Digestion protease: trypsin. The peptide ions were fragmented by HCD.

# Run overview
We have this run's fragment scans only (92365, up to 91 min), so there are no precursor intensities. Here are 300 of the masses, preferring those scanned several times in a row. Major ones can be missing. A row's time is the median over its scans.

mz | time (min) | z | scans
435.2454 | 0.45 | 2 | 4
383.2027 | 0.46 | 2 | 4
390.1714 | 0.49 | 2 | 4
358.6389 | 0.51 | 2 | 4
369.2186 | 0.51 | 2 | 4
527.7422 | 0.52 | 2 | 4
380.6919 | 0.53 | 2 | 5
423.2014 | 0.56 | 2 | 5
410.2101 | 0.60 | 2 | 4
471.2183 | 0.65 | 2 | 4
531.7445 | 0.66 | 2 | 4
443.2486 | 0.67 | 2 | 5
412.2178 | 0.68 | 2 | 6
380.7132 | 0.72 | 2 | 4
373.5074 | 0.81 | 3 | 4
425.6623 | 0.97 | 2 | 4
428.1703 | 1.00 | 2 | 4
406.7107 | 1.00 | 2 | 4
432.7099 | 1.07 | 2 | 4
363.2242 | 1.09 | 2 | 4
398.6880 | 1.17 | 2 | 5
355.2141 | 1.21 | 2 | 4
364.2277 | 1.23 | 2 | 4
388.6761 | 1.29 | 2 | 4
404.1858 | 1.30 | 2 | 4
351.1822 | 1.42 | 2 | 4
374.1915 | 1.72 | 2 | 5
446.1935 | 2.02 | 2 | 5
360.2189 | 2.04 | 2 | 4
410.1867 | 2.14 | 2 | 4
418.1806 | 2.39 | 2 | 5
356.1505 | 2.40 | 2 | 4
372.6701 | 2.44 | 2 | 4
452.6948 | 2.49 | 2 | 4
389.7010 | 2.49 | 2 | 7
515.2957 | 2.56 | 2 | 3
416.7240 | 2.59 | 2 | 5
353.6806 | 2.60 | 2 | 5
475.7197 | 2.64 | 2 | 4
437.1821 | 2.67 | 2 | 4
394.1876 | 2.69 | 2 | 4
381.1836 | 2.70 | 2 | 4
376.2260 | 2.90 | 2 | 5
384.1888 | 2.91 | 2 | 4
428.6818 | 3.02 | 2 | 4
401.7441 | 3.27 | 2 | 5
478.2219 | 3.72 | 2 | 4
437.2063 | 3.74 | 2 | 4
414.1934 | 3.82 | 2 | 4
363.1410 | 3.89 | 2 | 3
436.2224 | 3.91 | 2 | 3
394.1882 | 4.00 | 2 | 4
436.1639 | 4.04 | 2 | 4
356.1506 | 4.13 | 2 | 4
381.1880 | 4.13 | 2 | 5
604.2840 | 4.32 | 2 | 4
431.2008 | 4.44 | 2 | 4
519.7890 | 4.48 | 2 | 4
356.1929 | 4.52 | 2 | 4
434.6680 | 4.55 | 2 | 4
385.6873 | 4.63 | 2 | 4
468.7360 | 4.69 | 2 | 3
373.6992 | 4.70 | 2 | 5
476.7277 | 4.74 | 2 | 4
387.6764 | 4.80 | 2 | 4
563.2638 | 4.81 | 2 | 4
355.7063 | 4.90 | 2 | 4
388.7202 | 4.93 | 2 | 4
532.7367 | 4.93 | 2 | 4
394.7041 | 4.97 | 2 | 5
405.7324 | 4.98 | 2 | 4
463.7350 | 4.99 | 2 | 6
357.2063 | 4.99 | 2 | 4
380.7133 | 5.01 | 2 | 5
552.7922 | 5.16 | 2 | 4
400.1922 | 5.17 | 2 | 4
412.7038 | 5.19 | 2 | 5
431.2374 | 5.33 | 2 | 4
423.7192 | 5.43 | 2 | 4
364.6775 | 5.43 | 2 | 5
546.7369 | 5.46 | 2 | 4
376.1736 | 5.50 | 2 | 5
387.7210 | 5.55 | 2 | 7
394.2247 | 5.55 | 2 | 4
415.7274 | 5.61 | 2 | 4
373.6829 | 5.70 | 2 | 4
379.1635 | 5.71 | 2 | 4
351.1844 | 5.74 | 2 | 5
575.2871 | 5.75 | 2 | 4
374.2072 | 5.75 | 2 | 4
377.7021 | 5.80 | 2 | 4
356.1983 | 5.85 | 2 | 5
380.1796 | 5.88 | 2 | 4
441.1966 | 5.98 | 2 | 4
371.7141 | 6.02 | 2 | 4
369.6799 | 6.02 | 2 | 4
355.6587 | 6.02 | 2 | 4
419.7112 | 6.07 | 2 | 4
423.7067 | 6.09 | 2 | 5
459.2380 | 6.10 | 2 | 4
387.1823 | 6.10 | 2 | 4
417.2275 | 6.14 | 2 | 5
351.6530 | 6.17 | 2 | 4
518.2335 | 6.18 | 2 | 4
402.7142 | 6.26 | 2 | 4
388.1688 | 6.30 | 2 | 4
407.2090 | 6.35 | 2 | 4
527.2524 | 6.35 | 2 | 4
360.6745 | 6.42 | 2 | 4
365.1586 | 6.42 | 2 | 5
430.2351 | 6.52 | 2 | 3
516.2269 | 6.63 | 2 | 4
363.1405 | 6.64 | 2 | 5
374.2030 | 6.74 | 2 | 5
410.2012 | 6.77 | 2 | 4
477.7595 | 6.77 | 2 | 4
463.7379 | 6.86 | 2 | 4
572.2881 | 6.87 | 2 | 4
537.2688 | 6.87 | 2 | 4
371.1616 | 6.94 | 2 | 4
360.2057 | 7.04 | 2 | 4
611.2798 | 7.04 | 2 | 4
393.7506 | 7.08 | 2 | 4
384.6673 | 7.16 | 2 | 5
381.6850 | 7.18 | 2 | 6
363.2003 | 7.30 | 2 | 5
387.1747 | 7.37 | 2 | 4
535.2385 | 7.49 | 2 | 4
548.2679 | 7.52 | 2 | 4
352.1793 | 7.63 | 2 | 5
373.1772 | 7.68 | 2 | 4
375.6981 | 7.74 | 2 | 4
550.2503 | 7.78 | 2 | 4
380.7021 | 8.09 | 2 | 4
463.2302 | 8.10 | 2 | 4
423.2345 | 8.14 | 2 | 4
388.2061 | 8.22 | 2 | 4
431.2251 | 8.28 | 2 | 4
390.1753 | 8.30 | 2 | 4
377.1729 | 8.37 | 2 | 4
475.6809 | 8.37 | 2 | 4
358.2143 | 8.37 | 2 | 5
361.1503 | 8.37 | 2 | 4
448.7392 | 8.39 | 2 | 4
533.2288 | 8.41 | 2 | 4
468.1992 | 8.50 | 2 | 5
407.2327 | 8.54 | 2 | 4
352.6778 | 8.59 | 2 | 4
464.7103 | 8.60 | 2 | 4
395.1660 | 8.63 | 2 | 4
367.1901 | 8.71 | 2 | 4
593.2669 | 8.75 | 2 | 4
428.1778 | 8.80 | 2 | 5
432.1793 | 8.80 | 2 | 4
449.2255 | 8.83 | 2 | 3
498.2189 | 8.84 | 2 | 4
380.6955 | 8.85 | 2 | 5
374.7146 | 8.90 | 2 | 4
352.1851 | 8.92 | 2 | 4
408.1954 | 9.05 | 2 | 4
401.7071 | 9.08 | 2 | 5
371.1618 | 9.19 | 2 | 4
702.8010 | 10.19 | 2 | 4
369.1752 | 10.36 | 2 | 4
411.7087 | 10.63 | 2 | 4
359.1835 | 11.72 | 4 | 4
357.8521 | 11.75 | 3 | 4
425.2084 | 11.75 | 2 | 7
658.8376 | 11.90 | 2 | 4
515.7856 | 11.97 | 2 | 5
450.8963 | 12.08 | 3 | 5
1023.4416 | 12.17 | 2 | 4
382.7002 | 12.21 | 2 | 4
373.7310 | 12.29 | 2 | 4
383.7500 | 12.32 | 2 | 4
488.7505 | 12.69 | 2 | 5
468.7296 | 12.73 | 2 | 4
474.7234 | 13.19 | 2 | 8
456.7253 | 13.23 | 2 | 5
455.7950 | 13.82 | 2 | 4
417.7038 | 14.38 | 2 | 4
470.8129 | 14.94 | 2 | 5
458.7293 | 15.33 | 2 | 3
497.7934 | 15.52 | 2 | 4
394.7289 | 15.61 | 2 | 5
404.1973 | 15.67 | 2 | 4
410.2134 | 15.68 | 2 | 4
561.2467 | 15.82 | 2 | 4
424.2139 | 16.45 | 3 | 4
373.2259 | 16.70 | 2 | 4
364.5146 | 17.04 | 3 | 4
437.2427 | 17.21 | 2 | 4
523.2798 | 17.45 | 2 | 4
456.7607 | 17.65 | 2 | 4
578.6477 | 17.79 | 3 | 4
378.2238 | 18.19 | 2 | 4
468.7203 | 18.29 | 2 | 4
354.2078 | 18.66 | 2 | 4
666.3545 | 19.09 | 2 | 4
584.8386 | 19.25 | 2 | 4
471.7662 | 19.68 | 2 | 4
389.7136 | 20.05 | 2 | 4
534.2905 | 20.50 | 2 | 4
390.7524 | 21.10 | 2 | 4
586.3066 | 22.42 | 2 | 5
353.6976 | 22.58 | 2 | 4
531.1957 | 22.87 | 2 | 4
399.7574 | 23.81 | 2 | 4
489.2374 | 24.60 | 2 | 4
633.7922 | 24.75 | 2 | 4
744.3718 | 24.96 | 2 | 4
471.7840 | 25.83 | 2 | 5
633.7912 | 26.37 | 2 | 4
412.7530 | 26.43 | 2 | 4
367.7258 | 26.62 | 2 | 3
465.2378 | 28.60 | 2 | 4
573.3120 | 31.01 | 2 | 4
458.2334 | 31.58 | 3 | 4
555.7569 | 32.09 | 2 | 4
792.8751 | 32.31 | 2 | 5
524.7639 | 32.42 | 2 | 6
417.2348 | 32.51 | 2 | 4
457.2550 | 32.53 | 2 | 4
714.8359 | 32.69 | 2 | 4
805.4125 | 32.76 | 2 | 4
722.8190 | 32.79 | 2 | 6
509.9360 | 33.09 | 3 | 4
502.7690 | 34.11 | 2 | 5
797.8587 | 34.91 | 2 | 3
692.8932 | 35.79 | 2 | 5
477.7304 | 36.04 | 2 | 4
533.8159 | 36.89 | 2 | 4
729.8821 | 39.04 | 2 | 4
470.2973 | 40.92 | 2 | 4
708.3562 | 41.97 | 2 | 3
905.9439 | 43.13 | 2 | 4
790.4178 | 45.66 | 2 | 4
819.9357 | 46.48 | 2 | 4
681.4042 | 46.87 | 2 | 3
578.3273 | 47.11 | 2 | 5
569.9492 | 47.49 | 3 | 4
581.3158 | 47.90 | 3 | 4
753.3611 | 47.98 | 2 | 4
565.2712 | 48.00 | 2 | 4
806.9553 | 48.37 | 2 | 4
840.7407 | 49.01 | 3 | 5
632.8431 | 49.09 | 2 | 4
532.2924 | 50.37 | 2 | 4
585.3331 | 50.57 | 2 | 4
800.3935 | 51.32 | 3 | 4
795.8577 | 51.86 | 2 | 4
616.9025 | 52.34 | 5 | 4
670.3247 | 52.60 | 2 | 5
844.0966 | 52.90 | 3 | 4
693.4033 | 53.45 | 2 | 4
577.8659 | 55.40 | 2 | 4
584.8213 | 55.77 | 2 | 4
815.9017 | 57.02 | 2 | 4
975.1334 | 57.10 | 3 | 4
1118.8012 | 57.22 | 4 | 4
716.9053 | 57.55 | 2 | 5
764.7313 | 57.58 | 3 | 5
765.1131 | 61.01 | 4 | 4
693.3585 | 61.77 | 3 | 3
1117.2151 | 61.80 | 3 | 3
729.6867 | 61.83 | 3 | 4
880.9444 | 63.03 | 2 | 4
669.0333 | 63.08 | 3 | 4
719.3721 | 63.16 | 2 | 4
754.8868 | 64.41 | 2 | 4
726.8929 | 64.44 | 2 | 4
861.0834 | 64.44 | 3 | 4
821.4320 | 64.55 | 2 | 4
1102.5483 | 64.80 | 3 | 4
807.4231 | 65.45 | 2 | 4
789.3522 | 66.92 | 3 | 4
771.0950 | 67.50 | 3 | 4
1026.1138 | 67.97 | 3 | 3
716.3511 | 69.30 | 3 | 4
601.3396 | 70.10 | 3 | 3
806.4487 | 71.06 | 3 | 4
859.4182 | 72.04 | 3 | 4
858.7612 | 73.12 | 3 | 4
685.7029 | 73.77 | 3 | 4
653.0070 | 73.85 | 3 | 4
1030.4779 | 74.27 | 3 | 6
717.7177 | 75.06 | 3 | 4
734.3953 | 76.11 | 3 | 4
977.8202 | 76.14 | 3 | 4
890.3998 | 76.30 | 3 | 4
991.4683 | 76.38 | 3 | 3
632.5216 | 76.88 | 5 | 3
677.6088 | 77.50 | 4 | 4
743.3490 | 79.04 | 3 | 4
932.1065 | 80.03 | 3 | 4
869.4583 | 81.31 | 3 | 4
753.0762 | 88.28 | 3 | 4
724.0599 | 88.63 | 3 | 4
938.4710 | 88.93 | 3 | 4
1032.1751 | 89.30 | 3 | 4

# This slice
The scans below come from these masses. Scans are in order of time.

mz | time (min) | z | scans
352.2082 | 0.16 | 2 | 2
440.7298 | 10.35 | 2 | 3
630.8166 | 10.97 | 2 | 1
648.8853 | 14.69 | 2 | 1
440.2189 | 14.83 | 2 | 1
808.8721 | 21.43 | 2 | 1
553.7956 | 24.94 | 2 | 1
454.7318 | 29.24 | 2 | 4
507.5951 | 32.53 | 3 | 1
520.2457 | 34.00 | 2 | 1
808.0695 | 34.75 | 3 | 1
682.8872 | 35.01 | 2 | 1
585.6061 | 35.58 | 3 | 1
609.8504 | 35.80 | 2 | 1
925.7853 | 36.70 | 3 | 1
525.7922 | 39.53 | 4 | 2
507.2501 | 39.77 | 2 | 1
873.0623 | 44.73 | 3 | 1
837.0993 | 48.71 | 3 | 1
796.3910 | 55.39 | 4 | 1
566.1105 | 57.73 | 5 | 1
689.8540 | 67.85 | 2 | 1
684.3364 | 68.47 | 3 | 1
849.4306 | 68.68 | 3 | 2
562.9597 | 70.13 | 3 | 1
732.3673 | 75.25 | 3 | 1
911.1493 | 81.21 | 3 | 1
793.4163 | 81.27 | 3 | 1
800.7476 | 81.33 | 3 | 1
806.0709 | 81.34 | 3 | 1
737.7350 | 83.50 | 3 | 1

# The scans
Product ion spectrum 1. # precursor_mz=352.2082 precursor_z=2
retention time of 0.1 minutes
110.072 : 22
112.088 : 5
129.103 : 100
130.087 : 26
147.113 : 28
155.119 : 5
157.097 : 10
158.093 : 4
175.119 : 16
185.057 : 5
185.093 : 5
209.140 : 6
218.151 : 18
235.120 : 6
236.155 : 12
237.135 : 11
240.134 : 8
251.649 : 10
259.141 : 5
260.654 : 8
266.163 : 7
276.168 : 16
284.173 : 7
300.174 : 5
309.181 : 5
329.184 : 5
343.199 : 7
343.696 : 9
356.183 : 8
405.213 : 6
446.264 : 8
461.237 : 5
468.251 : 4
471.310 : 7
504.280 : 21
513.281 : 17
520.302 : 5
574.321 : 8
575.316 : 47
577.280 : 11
Assigned peaks: 147.113 y1 +K, 218.151 y2 +A, 575.316 y6, 129.103 y1-18, 130.087 y1-17, 468.251 b5-18, 235.120 b5-17(2+), 343.199 p-18(2+), 343.696 p-17(2+)
Sequence: KNVGSAK
How sure: outside chance
Competing matches: KAAQSAK (outside chance)
The evidence is split between these peptides.

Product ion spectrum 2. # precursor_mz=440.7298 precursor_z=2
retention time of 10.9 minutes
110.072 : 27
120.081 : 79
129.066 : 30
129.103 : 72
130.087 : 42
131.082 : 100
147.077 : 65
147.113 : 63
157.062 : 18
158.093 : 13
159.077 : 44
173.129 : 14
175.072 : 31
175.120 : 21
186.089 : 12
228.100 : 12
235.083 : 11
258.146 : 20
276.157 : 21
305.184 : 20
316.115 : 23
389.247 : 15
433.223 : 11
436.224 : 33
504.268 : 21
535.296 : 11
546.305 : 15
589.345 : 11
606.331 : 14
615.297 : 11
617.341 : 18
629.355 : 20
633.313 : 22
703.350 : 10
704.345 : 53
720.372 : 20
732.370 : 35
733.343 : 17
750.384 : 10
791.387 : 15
Assigned peaks: 147.113 y1 +K, 305.184 y3 +GT, 436.224 y4 +M, 535.296 y5 +V, 606.331 y6 +A, 720.372 y7 +N, 159.077 b2 +SA, 129.103 y1-18, 130.087 y1-17, 703.350 y7-17, 131.082 a2
Sequence: SANAVMGTK picked at isotope +2
How sure: probable

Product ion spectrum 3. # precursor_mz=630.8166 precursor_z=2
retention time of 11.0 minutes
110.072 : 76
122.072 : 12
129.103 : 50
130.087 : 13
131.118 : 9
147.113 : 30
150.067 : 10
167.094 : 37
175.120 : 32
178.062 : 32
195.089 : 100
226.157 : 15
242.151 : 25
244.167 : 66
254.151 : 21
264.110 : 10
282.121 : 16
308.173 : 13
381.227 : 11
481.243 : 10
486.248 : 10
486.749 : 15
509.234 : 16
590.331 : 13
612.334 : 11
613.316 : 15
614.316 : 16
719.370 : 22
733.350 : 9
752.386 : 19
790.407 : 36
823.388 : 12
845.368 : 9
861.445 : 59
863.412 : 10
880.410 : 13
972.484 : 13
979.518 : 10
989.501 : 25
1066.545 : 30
Assigned peaks: 147.113 y1 +K, 244.167 y2 +P, 381.227 y3 +H, 752.386 y6 +WNA, 979.518 y8 +NI, 1066.545 y9 +S, 195.089 b2 +GH, 282.121 b3 +S, 880.410 b8, 509.234 b9(2+) +H, 129.103 y1-18, 130.087 y1-17, 226.157 y2-18, 264.110 b3-18, 167.094 a2, 110.072 imm H
Sequence: GHSNIWNAHPK
How sure: secure

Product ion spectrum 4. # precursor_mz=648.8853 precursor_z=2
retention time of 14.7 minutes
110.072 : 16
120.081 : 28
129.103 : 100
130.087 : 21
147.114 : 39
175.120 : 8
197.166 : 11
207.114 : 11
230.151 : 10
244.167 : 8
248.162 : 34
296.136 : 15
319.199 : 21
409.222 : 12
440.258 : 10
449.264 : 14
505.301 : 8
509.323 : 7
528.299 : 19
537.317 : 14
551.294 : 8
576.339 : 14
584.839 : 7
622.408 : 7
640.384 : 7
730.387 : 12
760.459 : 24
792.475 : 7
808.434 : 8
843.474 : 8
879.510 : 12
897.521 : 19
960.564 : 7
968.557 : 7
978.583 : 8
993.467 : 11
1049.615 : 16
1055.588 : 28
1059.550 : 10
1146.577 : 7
Assigned peaks: 147.114 y1 +K, 248.162 y2 +T, 319.199 y3 +A, 505.301 y5 +SV, 576.339 y6 +A, 760.459 y8 +IA, 897.521 y9 +H, 449.264 y9(2+), 968.557 y10 +A, 1055.588 y11 +S, 528.299 y11(2+), 584.839 y12(2+) +I, 537.317 b5, 792.475 b8 +IAA, 879.510 b9 +S, 440.258 b9(2+), 978.583 b10 +V, 1049.615 b11 +A, 129.103 y1-18, 130.087 y1-17, 230.151 y2-18, 960.564 b10-18, 509.323 a5, 296.136 int. SAH, 409.222 int. ISAH, 110.072 imm H
Sequence: KISAHIAASVATK
How sure: secure

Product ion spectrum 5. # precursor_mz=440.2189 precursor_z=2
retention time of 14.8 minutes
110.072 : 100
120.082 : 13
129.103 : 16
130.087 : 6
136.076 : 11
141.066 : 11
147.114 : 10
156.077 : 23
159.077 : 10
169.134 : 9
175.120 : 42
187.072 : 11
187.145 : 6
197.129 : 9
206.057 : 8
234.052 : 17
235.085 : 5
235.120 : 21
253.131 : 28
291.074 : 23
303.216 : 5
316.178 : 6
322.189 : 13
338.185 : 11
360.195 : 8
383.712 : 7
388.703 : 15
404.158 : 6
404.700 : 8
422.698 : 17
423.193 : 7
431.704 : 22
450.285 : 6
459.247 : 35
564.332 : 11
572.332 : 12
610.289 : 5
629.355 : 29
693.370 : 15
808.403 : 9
Assigned peaks: 175.120 y1 +R, 303.216 y2 +K, 450.285 y3 +F, 564.332 y4 +N, 693.370 y5 +E, 808.403 y6 +D, 404.700 y6(2+), 187.072 b2 +AD, 338.185 y5-18(2+), 159.077 a2, 431.704 p-17(2+), 120.082 imm F
Sequence: ADENFKR
How sure: secure

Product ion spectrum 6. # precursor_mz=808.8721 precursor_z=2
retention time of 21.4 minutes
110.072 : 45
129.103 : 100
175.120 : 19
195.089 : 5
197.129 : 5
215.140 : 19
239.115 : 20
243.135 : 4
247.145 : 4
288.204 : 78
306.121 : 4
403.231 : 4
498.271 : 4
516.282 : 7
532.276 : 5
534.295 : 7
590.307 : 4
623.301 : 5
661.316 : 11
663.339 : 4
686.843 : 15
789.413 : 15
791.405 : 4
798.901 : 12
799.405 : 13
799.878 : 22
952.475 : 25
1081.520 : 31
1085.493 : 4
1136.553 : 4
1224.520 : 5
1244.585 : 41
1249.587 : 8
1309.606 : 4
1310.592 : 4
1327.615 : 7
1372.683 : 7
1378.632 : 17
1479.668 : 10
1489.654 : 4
Assigned peaks: 175.120 y1 +R, 590.307 y5, 1249.587 y11, 1378.632 y12 +E, 1479.668 y13 +T, 239.115 b2 +HT, 799.878 p-18(2+), 110.072 imm H
Sequence: HTENSEETVANVMR
How sure: probable
Likely co-fragmented peptide: EIKYEYKEEDLR (2+, m/z 807.91): 243.135 b2, 288.204 y2, 403.231 y3, 532.276 y4, 534.295 b4, 661.316 y5, 663.339 b5, 789.413 y6, 952.475 y7, 1081.520 y8, 1244.585 y9, 1327.615 b10, 1372.683 y10

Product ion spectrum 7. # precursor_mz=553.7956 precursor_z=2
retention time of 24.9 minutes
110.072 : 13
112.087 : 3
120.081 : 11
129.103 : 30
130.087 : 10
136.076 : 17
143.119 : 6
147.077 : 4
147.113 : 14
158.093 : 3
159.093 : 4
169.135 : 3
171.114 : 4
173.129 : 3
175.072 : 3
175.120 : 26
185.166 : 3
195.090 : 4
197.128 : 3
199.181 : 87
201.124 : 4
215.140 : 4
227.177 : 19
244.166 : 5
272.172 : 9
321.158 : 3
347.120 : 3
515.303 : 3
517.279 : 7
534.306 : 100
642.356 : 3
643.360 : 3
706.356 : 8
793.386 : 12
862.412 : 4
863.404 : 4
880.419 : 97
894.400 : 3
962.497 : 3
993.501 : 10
Assigned peaks: 175.120 y1 +R, 534.306 y4 +PVY, 706.356 y6 +GD, 793.386 y7 +S, 880.419 y8 +S, 993.501 y9 +I, 227.177 b2 +II, 158.093 y1-17, 321.158 y2-17, 517.279 y4-17, 862.412 y8-18, 199.181 a2, 147.077 int. SS-28, 169.135 int. PV-28, 173.129 int. IS-28, 175.072 int. SS, 197.128 int. PV, 201.124 int. IS, 347.120 int. SSGD, 112.087 imm R-17, 136.076 imm Y
Sequence: IISSGDPVYR
How sure: secure

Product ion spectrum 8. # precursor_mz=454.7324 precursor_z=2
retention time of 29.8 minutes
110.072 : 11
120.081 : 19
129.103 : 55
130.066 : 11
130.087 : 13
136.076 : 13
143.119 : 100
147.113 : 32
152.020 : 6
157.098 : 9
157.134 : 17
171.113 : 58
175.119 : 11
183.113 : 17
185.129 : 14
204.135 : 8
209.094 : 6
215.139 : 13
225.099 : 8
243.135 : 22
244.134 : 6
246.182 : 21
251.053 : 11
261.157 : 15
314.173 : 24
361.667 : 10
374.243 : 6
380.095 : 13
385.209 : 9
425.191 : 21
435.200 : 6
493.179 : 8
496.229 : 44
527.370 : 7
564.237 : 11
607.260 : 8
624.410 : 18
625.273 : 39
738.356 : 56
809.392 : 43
Assigned peaks: none made
Sequence: no confident match

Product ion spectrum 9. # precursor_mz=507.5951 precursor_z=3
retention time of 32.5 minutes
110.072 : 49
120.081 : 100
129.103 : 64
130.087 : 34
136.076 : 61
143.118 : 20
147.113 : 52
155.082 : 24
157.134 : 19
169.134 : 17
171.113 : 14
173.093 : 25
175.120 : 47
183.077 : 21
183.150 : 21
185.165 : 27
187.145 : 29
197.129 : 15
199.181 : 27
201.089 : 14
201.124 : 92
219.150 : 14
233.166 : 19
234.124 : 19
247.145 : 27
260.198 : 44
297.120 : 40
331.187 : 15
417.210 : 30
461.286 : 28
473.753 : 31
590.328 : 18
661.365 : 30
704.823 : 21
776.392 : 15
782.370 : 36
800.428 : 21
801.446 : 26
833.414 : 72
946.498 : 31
Assigned peaks: 175.120 y1 +R, 461.286 y4 +TGK, 590.328 y5 +E, 661.365 y6 +A, 331.187 y6(2+), 776.392 y7 +D, 833.414 y8 +G, 417.210 y8(2+), 946.498 y9 +L, 473.753 y9(2+), 201.089 b2 +EA, 183.077 b2-18, 297.120 b3-18, 173.093 a2, 120.081 imm F
Sequence: EANFLLGDAETGKR
How sure: secure

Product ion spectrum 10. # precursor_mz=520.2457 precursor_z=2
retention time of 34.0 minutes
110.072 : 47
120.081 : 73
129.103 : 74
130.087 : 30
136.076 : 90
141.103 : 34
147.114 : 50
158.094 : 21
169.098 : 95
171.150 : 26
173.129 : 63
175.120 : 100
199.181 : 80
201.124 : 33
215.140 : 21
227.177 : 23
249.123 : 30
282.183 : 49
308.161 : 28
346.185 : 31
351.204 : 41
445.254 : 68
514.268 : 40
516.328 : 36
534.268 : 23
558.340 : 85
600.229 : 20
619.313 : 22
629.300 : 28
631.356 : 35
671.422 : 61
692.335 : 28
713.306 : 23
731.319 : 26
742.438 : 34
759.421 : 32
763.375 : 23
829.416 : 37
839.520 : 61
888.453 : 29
Assigned peaks: 175.120 y1 +R, 534.268 y4 +FPD, 692.335 y6 +SA, 763.375 y7 +A, 158.094 y1-17, 249.123 a2, 120.081 imm F
Sequence: EFASAFPDR
How sure: secure

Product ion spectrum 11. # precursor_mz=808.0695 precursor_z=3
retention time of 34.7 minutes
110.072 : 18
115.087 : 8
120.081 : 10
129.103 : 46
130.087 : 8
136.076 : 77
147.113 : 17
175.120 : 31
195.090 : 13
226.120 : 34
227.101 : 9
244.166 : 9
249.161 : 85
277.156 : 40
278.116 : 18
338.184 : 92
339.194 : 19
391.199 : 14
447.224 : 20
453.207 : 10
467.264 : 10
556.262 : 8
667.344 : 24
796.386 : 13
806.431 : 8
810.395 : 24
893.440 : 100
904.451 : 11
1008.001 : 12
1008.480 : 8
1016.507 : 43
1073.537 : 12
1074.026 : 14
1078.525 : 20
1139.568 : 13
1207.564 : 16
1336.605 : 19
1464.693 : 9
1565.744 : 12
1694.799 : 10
Assigned peaks: 175.120 y1 +R, 338.184 y2 +Y, 453.207 y3 +D, 667.344 y5 +TL, 796.386 y6 +E, 893.440 y7 +P, 447.224 y7(2+), 1078.525 y9 +GQ, 1207.564 y10 +E, 1336.605 y11 +E, 1464.693 y12 +K, 1565.744 y13 +T, 1016.507 y17(2+), 1073.537 y18(2+) +N, 277.156 b2 +IY, 391.199 b3 +N, 1008.001 y17-17(2+), 249.161 a2, 226.120 int. PQ, 278.116 int. YN, 467.264 int. PQLQ, 556.262 int. PETLD, 136.076 imm Y
Sequence: IYNPQLQTKEEGQPETLDYR
How sure: secure

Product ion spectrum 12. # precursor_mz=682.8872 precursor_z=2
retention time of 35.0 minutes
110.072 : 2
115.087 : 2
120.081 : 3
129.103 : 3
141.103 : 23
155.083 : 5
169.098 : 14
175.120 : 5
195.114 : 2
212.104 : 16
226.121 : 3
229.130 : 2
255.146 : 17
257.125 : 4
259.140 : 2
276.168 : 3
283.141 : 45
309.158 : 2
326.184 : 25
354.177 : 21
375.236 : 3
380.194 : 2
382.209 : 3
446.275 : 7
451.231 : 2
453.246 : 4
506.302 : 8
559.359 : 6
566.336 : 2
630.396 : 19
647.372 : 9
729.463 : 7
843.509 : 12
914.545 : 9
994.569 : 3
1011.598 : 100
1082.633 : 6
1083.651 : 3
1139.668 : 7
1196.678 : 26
Assigned peaks: 175.120 y1 +R, 276.168 y2 +T, 375.236 y3 +V, 446.275 y4 +A, 559.359 y5 +I, 630.396 y6 +A, 729.463 y7 +V, 843.509 y8 +N, 914.545 y9 +A, 1011.598 y10 +P, 506.302 y10(2+), 1082.633 y11 +A, 1139.668 y12 +G, 1196.678 y13 +G, 647.372 y14(2+) +P, 169.098 b2 +AP, 226.121 b3 +G, 283.141 b4 +G, 354.177 b5 +A, 451.231 b6 +P, 259.140 y2-17, 994.569 y10-17, 141.103 a2, 255.146 a4, 326.184 a5, 155.083 int. PG, 212.104 int. PGG, 380.194 int. PGGAP, 382.209 int. PANV, 453.246 int. PANVA, 566.336 int. PANVAI
Sequence: APGGAPANVAIAVTR
How sure: secure

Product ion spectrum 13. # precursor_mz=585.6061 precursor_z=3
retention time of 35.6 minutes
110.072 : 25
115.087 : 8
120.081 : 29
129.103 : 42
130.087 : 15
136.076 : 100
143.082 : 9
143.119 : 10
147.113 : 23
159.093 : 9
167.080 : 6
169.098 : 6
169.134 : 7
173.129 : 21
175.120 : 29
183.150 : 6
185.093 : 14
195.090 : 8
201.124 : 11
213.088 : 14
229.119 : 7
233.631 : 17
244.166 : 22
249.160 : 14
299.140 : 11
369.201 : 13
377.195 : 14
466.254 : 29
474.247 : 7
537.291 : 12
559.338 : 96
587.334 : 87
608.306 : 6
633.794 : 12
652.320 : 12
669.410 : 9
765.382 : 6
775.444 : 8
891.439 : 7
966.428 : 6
Assigned peaks: 175.120 y1 +R, 891.439 y7, 633.794 y10(2+) +PDY, 249.160 a2, 110.072 imm H, 136.076 imm Y
Sequence: LYPDPDYSSHIEYR
How sure: uncertain

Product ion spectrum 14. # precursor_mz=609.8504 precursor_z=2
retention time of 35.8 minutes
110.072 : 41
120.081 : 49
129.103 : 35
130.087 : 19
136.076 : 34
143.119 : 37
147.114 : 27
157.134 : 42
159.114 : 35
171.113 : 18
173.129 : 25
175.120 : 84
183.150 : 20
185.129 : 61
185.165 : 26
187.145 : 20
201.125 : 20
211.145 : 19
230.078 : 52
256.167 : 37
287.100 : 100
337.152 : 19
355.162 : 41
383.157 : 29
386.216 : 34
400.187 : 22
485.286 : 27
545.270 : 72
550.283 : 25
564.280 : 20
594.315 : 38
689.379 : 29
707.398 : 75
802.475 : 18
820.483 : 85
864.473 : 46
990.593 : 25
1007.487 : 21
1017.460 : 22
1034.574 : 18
Assigned peaks: 147.114 y1 +K, 864.473 y8, 1034.574 y10 +AV, 185.129 b2 +LA, 256.167 b3 +A, 129.103 y1-18, 130.087 y1-17, 157.134 a2
Sequence: LAAVSSSLETIK
How sure: probable

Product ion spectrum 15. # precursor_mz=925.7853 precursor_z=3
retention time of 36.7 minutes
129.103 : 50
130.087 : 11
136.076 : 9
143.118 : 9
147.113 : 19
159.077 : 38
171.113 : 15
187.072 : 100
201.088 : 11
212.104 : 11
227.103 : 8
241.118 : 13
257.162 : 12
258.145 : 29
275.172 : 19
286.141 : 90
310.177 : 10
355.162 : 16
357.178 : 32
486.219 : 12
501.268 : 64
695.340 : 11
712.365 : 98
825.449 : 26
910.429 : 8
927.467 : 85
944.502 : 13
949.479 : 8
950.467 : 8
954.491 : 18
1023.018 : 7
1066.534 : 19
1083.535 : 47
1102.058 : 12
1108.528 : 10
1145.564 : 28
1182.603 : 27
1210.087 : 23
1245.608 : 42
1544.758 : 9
Assigned peaks: 147.113 y1 +K, 275.172 y2 +Q, 501.268 y4 +PE, 712.365 y6 +PN, 825.449 y7 +L, 954.491 y8 +E, 1083.535 y9 +E, 1182.603 y10 +V, 949.479 y16(2+), 1023.018 y17(2+) +F, 1066.534 y18(2+) +S, 1102.058 y19(2+) +A, 1145.564 y20(2+) +S, 1210.087 y21(2+) +E, 1245.608 y22(2+) +A, 187.072 b2 +DA, 286.141 b3 +V, 357.178 b4 +A, 486.219 b5 +E, 129.103 y1-18, 130.087 y1-17, 257.162 y2-18, 695.340 y6-17, 159.077 a2, 258.145 a3, 143.118 int. AV-28, 171.113 int. AV, 201.088 int. AE, 212.104 int. PN, 227.103 int. PE, 355.162 int. PEQ
Sequence: DAVAESASFKEESNKVEELPNPEQK
How sure: secure

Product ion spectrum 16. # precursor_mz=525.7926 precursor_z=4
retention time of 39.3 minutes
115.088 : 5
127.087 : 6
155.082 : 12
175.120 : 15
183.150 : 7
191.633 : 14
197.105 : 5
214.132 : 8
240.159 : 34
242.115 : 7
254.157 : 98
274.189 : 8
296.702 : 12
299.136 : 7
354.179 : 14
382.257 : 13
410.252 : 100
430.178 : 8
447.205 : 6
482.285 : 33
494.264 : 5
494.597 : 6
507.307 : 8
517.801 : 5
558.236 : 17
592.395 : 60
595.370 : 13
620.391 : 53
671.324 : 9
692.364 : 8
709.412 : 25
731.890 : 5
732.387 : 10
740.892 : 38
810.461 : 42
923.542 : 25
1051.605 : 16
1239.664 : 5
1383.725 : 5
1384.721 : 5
Assigned peaks: 175.120 y1 +R, 274.189 y2 +V, 482.285 y4 +AH, 595.370 y5 +I, 709.412 y6 +N, 810.461 y7 +T, 923.542 y8 +L, 1051.605 y9 +Q, 1239.664 y11 +GM, 1383.725 y13 +GS, 692.364 y13(2+), 740.892 y14(2+) +P, 494.264 y14(3+), 214.132 b2 +GR, 410.252 b4 +PV, 507.307 b5 +P, 254.157 b5(2+), 620.391 b6 +I, 731.890 y14-18(2+), 197.105 b2-17, 382.257 a4, 592.395 a6, 127.087 int. PG-28, 155.082 int. PG, 242.115 int. PGS, 299.136 int. PGSG, 430.178 int. PGSGM, 558.236 int. PGSGMQ, 494.597 y14(3+) 13C, 1384.721 y13 13C
Sequence: GRPVPIPGSGMQLTNIAHVR
How sure: secure

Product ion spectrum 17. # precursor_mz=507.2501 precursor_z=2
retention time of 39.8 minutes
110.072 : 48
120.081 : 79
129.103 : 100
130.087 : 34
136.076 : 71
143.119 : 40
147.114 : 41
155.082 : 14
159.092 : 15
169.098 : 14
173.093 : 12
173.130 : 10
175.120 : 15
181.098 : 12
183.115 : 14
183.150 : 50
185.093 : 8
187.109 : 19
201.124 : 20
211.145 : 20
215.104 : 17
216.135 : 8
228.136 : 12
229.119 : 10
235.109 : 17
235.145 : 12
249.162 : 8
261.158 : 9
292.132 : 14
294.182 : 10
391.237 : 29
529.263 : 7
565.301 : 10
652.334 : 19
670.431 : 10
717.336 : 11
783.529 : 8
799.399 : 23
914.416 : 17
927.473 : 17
Assigned peaks: 147.114 y1 +K, 294.182 y2 +F, 391.237 y3 +P, 565.301 y5 +SS, 652.334 y6 +S, 799.399 y7 +F, 215.104 b2 +VD, 129.103 y1-18, 130.087 y1-17, 187.109 a2, 120.081 imm F
Sequence: VDFSSSPFK
How sure: secure

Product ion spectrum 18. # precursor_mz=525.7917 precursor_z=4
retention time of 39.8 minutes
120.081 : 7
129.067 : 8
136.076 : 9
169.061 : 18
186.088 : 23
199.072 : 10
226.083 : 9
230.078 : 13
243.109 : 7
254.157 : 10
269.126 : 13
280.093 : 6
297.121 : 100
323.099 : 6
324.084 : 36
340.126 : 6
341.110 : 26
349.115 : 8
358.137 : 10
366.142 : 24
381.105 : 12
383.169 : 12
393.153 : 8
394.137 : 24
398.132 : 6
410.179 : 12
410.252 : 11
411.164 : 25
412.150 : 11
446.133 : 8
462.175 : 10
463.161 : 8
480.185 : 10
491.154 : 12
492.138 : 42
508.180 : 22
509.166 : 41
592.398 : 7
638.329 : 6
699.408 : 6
Assigned peaks: 410.252 b4, 254.157 b5(2+) +P
Sequence: GRPVPIPGSGMQLTNIAHVR
How sure: uncertain

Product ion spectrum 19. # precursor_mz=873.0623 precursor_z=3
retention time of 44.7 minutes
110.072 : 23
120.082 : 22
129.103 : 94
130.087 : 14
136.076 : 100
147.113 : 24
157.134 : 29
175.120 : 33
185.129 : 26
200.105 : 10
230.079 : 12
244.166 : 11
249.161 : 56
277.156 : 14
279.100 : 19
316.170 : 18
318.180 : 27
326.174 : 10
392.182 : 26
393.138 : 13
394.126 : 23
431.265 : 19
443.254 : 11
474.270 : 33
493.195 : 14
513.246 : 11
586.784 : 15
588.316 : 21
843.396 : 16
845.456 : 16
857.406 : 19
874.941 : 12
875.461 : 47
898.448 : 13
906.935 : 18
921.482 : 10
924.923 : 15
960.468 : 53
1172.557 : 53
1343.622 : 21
Assigned peaks: 175.120 y1 +R, 474.270 y4 +PTT, 588.316 y5 +N, 845.456 y7 +EK, 960.468 y8 +D, 1172.557 y10 +PD, 586.784 y10(2+), 1343.622 y12 +GN, 843.396 y15(2+) +NDL, 924.923 y16(2+) +Y, 277.156 b2 +IY, 392.182 b3 +D, 249.161 a2, 230.079 int. ND, 279.100 int. YD, 394.126 int. DYD, 493.195 int. DYDV, 136.076 imm Y
Sequence: IYDYDVYNDLGNPDDEKNPTTR
How sure: secure

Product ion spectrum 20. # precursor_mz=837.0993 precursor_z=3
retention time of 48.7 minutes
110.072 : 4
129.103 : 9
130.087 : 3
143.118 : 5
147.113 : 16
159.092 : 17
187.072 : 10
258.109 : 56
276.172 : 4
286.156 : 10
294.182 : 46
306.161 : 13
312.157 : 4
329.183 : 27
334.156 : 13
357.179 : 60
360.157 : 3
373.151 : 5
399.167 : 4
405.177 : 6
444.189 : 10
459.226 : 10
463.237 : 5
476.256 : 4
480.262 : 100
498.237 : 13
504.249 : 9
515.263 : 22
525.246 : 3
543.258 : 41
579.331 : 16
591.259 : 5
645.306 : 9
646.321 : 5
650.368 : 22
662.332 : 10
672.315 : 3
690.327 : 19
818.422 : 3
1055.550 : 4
Assigned peaks: 1055.550 y10, 306.161 b5(2+), 110.072 imm H
Sequence: RPDLEPYIGLHYPATDIPQASR
How sure: uncertain

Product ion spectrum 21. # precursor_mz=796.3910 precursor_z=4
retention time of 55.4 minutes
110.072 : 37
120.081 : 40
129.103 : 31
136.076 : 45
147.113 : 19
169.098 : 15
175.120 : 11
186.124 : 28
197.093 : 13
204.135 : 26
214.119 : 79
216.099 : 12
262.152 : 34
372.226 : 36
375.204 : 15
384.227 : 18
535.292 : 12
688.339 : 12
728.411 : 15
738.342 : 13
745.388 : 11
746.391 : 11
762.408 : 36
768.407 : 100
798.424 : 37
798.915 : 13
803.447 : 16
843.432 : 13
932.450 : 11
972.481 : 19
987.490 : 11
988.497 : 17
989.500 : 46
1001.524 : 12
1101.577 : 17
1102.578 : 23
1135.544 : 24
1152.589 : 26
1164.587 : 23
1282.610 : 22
Assigned peaks: 147.113 y1 +K, 204.135 y2 +G, 728.411 y7, 843.432 y8 +D, 972.481 y9 +E, 1135.544 y10 +Y, 1282.610 y11 +F, 214.119 b2 +VN, 129.103 y1-18, 197.093 b2-17, 186.124 a2, 110.072 imm H, 120.081 imm F, 136.076 imm Y
Sequence: VNVTNVDGHFFHYSVALFYEDGRPVDGK
How sure: probable

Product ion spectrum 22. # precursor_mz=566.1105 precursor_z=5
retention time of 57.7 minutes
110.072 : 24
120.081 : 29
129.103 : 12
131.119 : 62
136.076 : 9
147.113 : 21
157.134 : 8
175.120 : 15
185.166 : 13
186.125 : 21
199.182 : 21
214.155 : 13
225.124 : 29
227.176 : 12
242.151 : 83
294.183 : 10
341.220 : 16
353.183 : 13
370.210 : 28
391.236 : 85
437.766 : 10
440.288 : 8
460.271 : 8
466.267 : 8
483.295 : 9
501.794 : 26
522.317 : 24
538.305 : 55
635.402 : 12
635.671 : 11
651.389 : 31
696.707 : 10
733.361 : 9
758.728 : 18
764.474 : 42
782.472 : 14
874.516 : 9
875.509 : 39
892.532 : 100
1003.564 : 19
Assigned peaks: 175.120 y1 +R, 522.317 y4 +PIH, 635.402 y5 +L, 782.472 y6 +F, 460.271 y7(2+) +H, 696.707 y18(3+), 758.728 y20(3+) +GE, 227.176 b2 +II, 341.220 b3 +N, 440.288 b4 +V, 199.182 a2, 110.072 imm H, 120.081 imm F
Sequence: IINVIGEAIDERGPITTDHFLPIHR
How sure: probable

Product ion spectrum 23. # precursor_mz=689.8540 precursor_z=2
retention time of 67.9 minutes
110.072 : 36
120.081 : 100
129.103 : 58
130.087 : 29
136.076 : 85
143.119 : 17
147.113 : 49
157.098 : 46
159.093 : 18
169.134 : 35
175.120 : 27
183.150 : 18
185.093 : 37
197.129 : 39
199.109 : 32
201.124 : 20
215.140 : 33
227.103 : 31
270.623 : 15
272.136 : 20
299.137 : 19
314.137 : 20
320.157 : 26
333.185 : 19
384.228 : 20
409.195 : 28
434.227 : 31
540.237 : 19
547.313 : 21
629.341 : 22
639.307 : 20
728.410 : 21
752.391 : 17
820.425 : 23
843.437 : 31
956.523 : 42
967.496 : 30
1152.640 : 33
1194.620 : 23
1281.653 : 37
Assigned peaks: 147.113 y1 +K, 434.227 y4 +TGE, 547.313 y5 +L, 820.425 y7 +SW, 967.496 y8 +F, 1194.620 y11 +GGL, 1281.653 y12 +S, 185.093 b2 +PS, 299.137 b4 +GG, 129.103 y1-18, 130.087 y1-17, 157.098 a2, 120.081 imm F, 159.093 imm W
Sequence: PSGGLFSWLTGEK
How sure: favoured
Competing matches: PSGGIFSWLTGEK (outside chance)
The sequence fits with Ile and with Leu.

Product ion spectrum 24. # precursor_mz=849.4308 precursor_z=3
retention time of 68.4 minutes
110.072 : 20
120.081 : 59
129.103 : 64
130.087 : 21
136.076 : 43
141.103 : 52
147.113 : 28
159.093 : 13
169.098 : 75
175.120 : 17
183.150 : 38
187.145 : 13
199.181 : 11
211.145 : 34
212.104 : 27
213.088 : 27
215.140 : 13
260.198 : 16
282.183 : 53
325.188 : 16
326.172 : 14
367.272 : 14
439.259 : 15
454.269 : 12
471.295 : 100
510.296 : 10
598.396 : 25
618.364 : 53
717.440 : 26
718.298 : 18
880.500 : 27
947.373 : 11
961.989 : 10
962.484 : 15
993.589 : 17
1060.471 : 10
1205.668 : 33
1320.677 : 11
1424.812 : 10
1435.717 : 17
Assigned peaks: 147.113 y1 +K, 260.198 y2 +L, 471.295 y4 +PN, 618.364 y5 +F, 717.440 y6 +V, 880.500 y7 +Y, 993.589 y8 +L, 1205.668 y10 +PD, 1320.677 y11 +D, 1435.717 y12 +D, 961.989 y16(2+), 169.098 b2 +AP, 282.183 b3 +L, 510.296 b5 +ID, 129.103 y1-18, 130.087 y1-17, 454.269 y4-17, 141.103 a2, 183.150 int. PL-28, 211.145 int. PL, 212.104 int. NP, 213.088 int. PD, 325.188 int. PNL, 326.172 int. PDL, 439.259 int. PLID, 120.081 imm F, 136.076 imm Y, 962.484 y16(2+) 13C
Sequence: APLIDNPDFKDDPDLYVFPNLK
How sure: secure

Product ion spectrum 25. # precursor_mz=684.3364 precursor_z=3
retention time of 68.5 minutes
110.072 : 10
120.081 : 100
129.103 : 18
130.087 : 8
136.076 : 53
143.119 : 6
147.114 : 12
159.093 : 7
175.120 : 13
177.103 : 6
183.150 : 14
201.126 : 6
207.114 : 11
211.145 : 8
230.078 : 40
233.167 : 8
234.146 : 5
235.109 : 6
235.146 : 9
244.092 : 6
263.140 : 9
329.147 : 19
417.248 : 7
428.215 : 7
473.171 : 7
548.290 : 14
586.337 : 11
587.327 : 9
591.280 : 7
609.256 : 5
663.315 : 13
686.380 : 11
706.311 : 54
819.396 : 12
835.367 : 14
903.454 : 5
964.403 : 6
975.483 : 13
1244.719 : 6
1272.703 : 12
Assigned peaks: 147.114 y1 +K, 234.146 y2 +S, 609.256 y5 +MDE, 706.311 y6 +P, 819.396 y7 +L, 975.483 y9 +GV, 230.078 b2 +DN, 329.147 b3 +V, 428.215 b4 +V, 591.280 b5 +Y, 129.103 y1-18, 130.087 y1-17, 183.150 int. LP-28, 211.145 int. LP, 235.146 int. VY-28, 263.140 int. VY, 473.171 int. PMDE, 136.076 imm Y
Sequence: DNVVYVASEVGVLPMDESK
How sure: uncertain
Competing matches: DNVVYVASEVGVIPMDESK (uncertain)
The sequence fits with Ile and with Leu.

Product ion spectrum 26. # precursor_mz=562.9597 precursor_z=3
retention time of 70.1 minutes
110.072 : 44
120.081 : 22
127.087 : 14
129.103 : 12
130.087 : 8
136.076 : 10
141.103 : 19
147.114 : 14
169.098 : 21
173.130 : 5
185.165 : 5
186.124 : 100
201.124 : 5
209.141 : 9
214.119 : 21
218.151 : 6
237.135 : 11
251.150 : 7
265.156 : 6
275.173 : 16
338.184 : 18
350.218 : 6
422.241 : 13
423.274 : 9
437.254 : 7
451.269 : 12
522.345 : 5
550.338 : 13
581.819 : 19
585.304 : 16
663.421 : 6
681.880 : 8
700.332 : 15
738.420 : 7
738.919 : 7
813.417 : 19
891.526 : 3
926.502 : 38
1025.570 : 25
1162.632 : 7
Assigned peaks: none made
Sequence: no reliable match
Seems to contain ions of: NVISLHVLLDYFGAK (3+, m/z 563.65): 147.114 y1, 214.119 b2, 218.151 y2, 275.173 y3, 422.241 y4, 585.304 y5, 700.332 y6, 813.417 y7, 926.502 y8, 1025.570 y9, 1162.632 y10

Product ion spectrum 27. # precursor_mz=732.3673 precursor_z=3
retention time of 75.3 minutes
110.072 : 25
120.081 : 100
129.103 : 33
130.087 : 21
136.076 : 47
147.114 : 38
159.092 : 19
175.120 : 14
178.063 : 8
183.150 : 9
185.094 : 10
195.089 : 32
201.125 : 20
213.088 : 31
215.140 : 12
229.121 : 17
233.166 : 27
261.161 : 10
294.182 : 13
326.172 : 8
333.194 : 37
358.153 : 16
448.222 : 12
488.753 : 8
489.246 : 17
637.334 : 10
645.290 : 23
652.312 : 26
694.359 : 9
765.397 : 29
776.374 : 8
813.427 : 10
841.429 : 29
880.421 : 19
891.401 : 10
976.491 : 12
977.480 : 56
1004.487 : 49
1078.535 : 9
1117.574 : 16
Assigned peaks: 147.114 y1 +K, 333.194 y2 +W, 448.222 y3 +D, 652.312 y5 +GF, 765.397 y6 +I, 880.421 y7 +D, 977.480 y8 +P, 489.246 y8(2+), 1078.535 y9 +T, 229.121 b2 +ID, 637.334 b6, 694.359 b7 +G, 841.429 b8 +F, 1004.487 b9 +Y, 1117.574 b10 +I, 129.103 y1-18, 130.087 y1-17, 201.125 a2, 813.427 a8, 976.491 a9, 185.094 int. PD-28, 195.089 int. HG, 213.088 int. PD, 215.140 int. IT, 326.172 int. PDI, 645.290 int. PDIGFD, 110.072 imm H, 120.081 imm F, 136.076 imm Y, 159.092 imm W
Sequence: IDLSAHGFYITPDIGFDWK
How sure: secure

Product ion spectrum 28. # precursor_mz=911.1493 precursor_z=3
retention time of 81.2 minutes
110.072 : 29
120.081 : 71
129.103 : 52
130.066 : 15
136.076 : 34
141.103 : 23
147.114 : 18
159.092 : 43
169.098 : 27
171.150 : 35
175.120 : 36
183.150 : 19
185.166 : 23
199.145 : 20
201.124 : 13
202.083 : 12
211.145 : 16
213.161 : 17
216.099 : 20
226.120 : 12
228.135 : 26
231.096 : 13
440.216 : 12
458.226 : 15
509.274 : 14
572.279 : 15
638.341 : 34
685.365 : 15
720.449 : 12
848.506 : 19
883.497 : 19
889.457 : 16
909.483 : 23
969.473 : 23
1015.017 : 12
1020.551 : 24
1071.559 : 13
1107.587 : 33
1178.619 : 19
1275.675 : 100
Assigned peaks: 175.120 y1 +R, 720.449 y6, 848.506 y7 +Q, 1020.551 y9 +GD, 1107.587 y10 +S, 1178.619 y11 +A, 1275.675 y12 +P, 638.341 y12(2+), 199.145 b2 +VV, 883.497 b8, 171.150 a2, 141.103 int. AP-28, 169.098 int. AP, 201.124 int. LS, 202.083 int. SN, 216.099 int. SQ, 120.081 imm F, 159.092 imm W
Sequence: VVSQDLQLWLSNAPASGDQFTLLAR picked at isotope +2
How sure: probable

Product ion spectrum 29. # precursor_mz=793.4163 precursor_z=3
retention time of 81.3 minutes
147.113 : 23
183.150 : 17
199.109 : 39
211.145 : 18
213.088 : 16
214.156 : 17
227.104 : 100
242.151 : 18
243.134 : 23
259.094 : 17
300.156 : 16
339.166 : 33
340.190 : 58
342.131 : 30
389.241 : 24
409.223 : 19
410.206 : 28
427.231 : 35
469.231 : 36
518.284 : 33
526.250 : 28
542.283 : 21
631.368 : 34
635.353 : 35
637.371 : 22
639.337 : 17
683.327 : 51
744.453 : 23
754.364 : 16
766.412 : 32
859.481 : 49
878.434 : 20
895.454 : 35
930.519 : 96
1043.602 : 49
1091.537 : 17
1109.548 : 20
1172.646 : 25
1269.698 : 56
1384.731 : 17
Assigned peaks: 147.113 y1 +K, 389.241 y3 +LE, 518.284 y4 +E, 631.368 y5 +I, 744.453 y6 +I, 859.481 y7 +D, 930.519 y8 +A, 1043.602 y9 +I, 1172.646 y10 +E, 1269.698 y11 +P, 635.353 y11(2+), 1384.731 y12 +D, 242.151 b2 +QL, 427.231 b4 +NA, 637.371 b6 +PL, 766.412 b7 +E, 895.454 b8 +E, 1109.548 b10 +VD, 339.166 b3-17, 409.223 b4-18, 410.206 b4-17, 878.434 b8-17, 1091.537 b10-18, 214.156 a2, 183.150 int. PL-28, 199.109 int. PE-28, 211.145 int. PL, 213.088 int. DP, 227.104 int. PE, 243.134 int. LE, 259.094 int. EE, 300.156 int. IAD, 340.190 int. PLE, 342.131 int. DPE, 469.231 int. PLEE, 526.250 int. PEIAD, 639.337 int. PEIADI, 683.327 int. PLEEVD
Sequence: QLNAPLEEVDPEIADIIELEK
How sure: secure

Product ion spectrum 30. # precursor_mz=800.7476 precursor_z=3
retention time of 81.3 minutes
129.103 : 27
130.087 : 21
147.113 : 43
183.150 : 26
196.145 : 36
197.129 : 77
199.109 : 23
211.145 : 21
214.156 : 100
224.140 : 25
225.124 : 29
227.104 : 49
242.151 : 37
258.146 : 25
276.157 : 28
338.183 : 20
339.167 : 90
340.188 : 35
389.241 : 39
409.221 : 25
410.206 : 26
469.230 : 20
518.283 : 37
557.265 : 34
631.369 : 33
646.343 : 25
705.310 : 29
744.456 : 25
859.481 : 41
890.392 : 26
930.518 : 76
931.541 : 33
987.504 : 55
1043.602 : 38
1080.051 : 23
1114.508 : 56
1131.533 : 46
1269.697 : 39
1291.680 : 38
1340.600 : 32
Compared with scan 29, this peptide measures about 21.99 Da heavier. Shared peaks include scan 29's y3, y4, y5, y6, y7, y8, y9 and y11. Moved by the same mass: scan 29's b10 to 1131.533.
Assigned peaks: 147.113 y1 +K, 276.157 y2 +E, 389.241 y3 +L, 518.283 y4 +E, 631.369 y5 +I, 744.456 y6 +I, 859.481 y7 +D, 930.518 y8 +A, 1043.602 y9 +I, 1269.697 y11 +PE, 987.504 y17(2+), 1080.051 y19(2+) +NA, 242.151 b2 +QL, 1131.533 b10, 129.103 y1-18, 130.087 y1-17, 258.146 y2-18, 224.140 b2-18, 225.124 b2-17, 338.183 b3-18, 339.167 b3-17, 409.221 b4-18, 410.206 b4-17, 1114.508 b10-17, 1340.600 b12-17, 214.156 a2, 183.150 int. PL-28, 199.109 int. PE-28, 211.145 int. PL, 227.104 int. PE, 340.188 int. PLE, 469.230 int. PLEE, 705.310 int. PLEEVD[+21.9819]
Sequence: QLNAPLEEVDPEIADIIELEK and a sodium ion in place of a proton (+21.982 Da), position not fixed by the fragments
How sure: probable

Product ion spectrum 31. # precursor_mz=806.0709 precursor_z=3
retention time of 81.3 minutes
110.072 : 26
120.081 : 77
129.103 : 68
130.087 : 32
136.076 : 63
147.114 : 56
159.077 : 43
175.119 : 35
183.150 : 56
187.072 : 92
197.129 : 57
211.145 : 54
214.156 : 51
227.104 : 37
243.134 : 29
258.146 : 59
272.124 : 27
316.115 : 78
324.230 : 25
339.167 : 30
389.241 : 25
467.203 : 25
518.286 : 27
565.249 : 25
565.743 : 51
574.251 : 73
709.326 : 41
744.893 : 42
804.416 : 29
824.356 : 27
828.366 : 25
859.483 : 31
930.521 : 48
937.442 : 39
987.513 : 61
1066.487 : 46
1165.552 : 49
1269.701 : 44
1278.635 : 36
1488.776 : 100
Assigned peaks: 147.114 y1 +K, 389.241 y3 +LE, 518.286 y4 +E, 859.483 y7 +DII, 930.521 y8 +A, 1269.701 y11 +PEI, 129.103 y1-18, 130.087 y1-17, 258.146 y2-18, 339.167 b3-17, 214.156 a2
Sequence: QLNAPLEEVDPEIADIIELEK, carrying a potassium ion in place of a proton (+37.956 Da) at an undetermined site
How sure: uncertain

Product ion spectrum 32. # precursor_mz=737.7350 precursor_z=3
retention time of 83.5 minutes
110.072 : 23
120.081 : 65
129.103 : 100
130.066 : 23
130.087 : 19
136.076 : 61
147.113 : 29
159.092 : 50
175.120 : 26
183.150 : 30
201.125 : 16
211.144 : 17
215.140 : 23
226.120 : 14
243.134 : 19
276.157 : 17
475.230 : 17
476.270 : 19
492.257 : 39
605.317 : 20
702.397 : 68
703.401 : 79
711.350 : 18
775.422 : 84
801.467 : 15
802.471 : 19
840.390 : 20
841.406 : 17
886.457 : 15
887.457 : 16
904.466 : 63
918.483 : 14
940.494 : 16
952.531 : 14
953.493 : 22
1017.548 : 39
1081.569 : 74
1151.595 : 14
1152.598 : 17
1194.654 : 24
Assigned peaks: 147.113 y1 +K, 276.157 y2 +E, 476.270 y4 +TV, 605.317 y5 +E, 775.422 y7 +GL, 904.466 y8 +E, 1017.548 y9 +L, 952.531 b8, 1081.569 b9 +E, 1194.654 b10 +I, 129.103 y1-18, 130.087 y1-17, 130.066 y2-17(2+), 886.457 y8-18, 711.350 int. PQGLWE, 159.092 imm W, 887.457 y8-18 13C
Sequence: KLPQGLWEEILEGLETVEK
How sure: secure

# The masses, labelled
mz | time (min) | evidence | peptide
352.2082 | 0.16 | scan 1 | KNVGSAK (only a guess)
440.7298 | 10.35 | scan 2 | SANAVMGTK picked at isotope +2
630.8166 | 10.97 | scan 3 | GHSNIWNAHPK
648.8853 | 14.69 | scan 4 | KISAHIAASVATK
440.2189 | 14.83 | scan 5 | ADENFKR
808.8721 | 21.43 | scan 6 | HTENSEETVANVMR
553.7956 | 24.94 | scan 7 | IISSGDPVYR
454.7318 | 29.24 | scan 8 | unlabelled
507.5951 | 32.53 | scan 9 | EANFLLGDAETGKR
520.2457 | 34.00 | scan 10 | EFASAFPDR
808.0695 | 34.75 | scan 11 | IYNPQLQTKEEGQPETLDYR
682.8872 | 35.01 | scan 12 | APGGAPANVAIAVTR
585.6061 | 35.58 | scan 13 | LYPDPDYSSHIEYR (uncertain)
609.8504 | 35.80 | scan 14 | LAAVSSSLETIK
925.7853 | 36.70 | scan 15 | DAVAESASFKEESNKVEELPNPEQK
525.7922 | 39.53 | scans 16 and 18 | GRPVPIPGSGMQLTNIAHVR
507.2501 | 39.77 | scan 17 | VDFSSSPFK
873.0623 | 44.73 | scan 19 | IYDYDVYNDLGNPDDEKNPTTR
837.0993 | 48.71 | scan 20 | RPDLEPYIGLHYPATDIPQASR (uncertain)
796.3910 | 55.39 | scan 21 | VNVTNVDGHFFHYSVALFYEDGRPVDGK
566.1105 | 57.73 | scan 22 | IINVIGEAIDERGPITTDHFLPIHR
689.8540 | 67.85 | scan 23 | PSGGLFSWLTGEK (I or L uncertain)
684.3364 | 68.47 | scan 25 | DNVVYVASEVGVLPMDESK (I or L uncertain)
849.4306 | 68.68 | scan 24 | APLIDNPDFKDDPDLYVFPNLK
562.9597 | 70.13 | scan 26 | unlabelled
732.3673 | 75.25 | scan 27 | IDLSAHGFYITPDIGFDWK
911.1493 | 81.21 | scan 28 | VVSQDLQLWLSNAPASGDQFTLLAR picked at isotope +2
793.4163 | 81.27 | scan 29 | QLNAPLEEVDPEIADIIELEK
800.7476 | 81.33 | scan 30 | QLNAPLEEVDPEIADIIELEK + a sodium ion in place of a proton (+21.982 Da) (site open)
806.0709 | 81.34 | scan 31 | QLNAPLEEVDPEIADIIELEK and a potassium ion in place of a proton (+37.956 Da), position not fixed by the fragments (only a guess)
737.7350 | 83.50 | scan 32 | KLPQGLWEEILEGLETVEK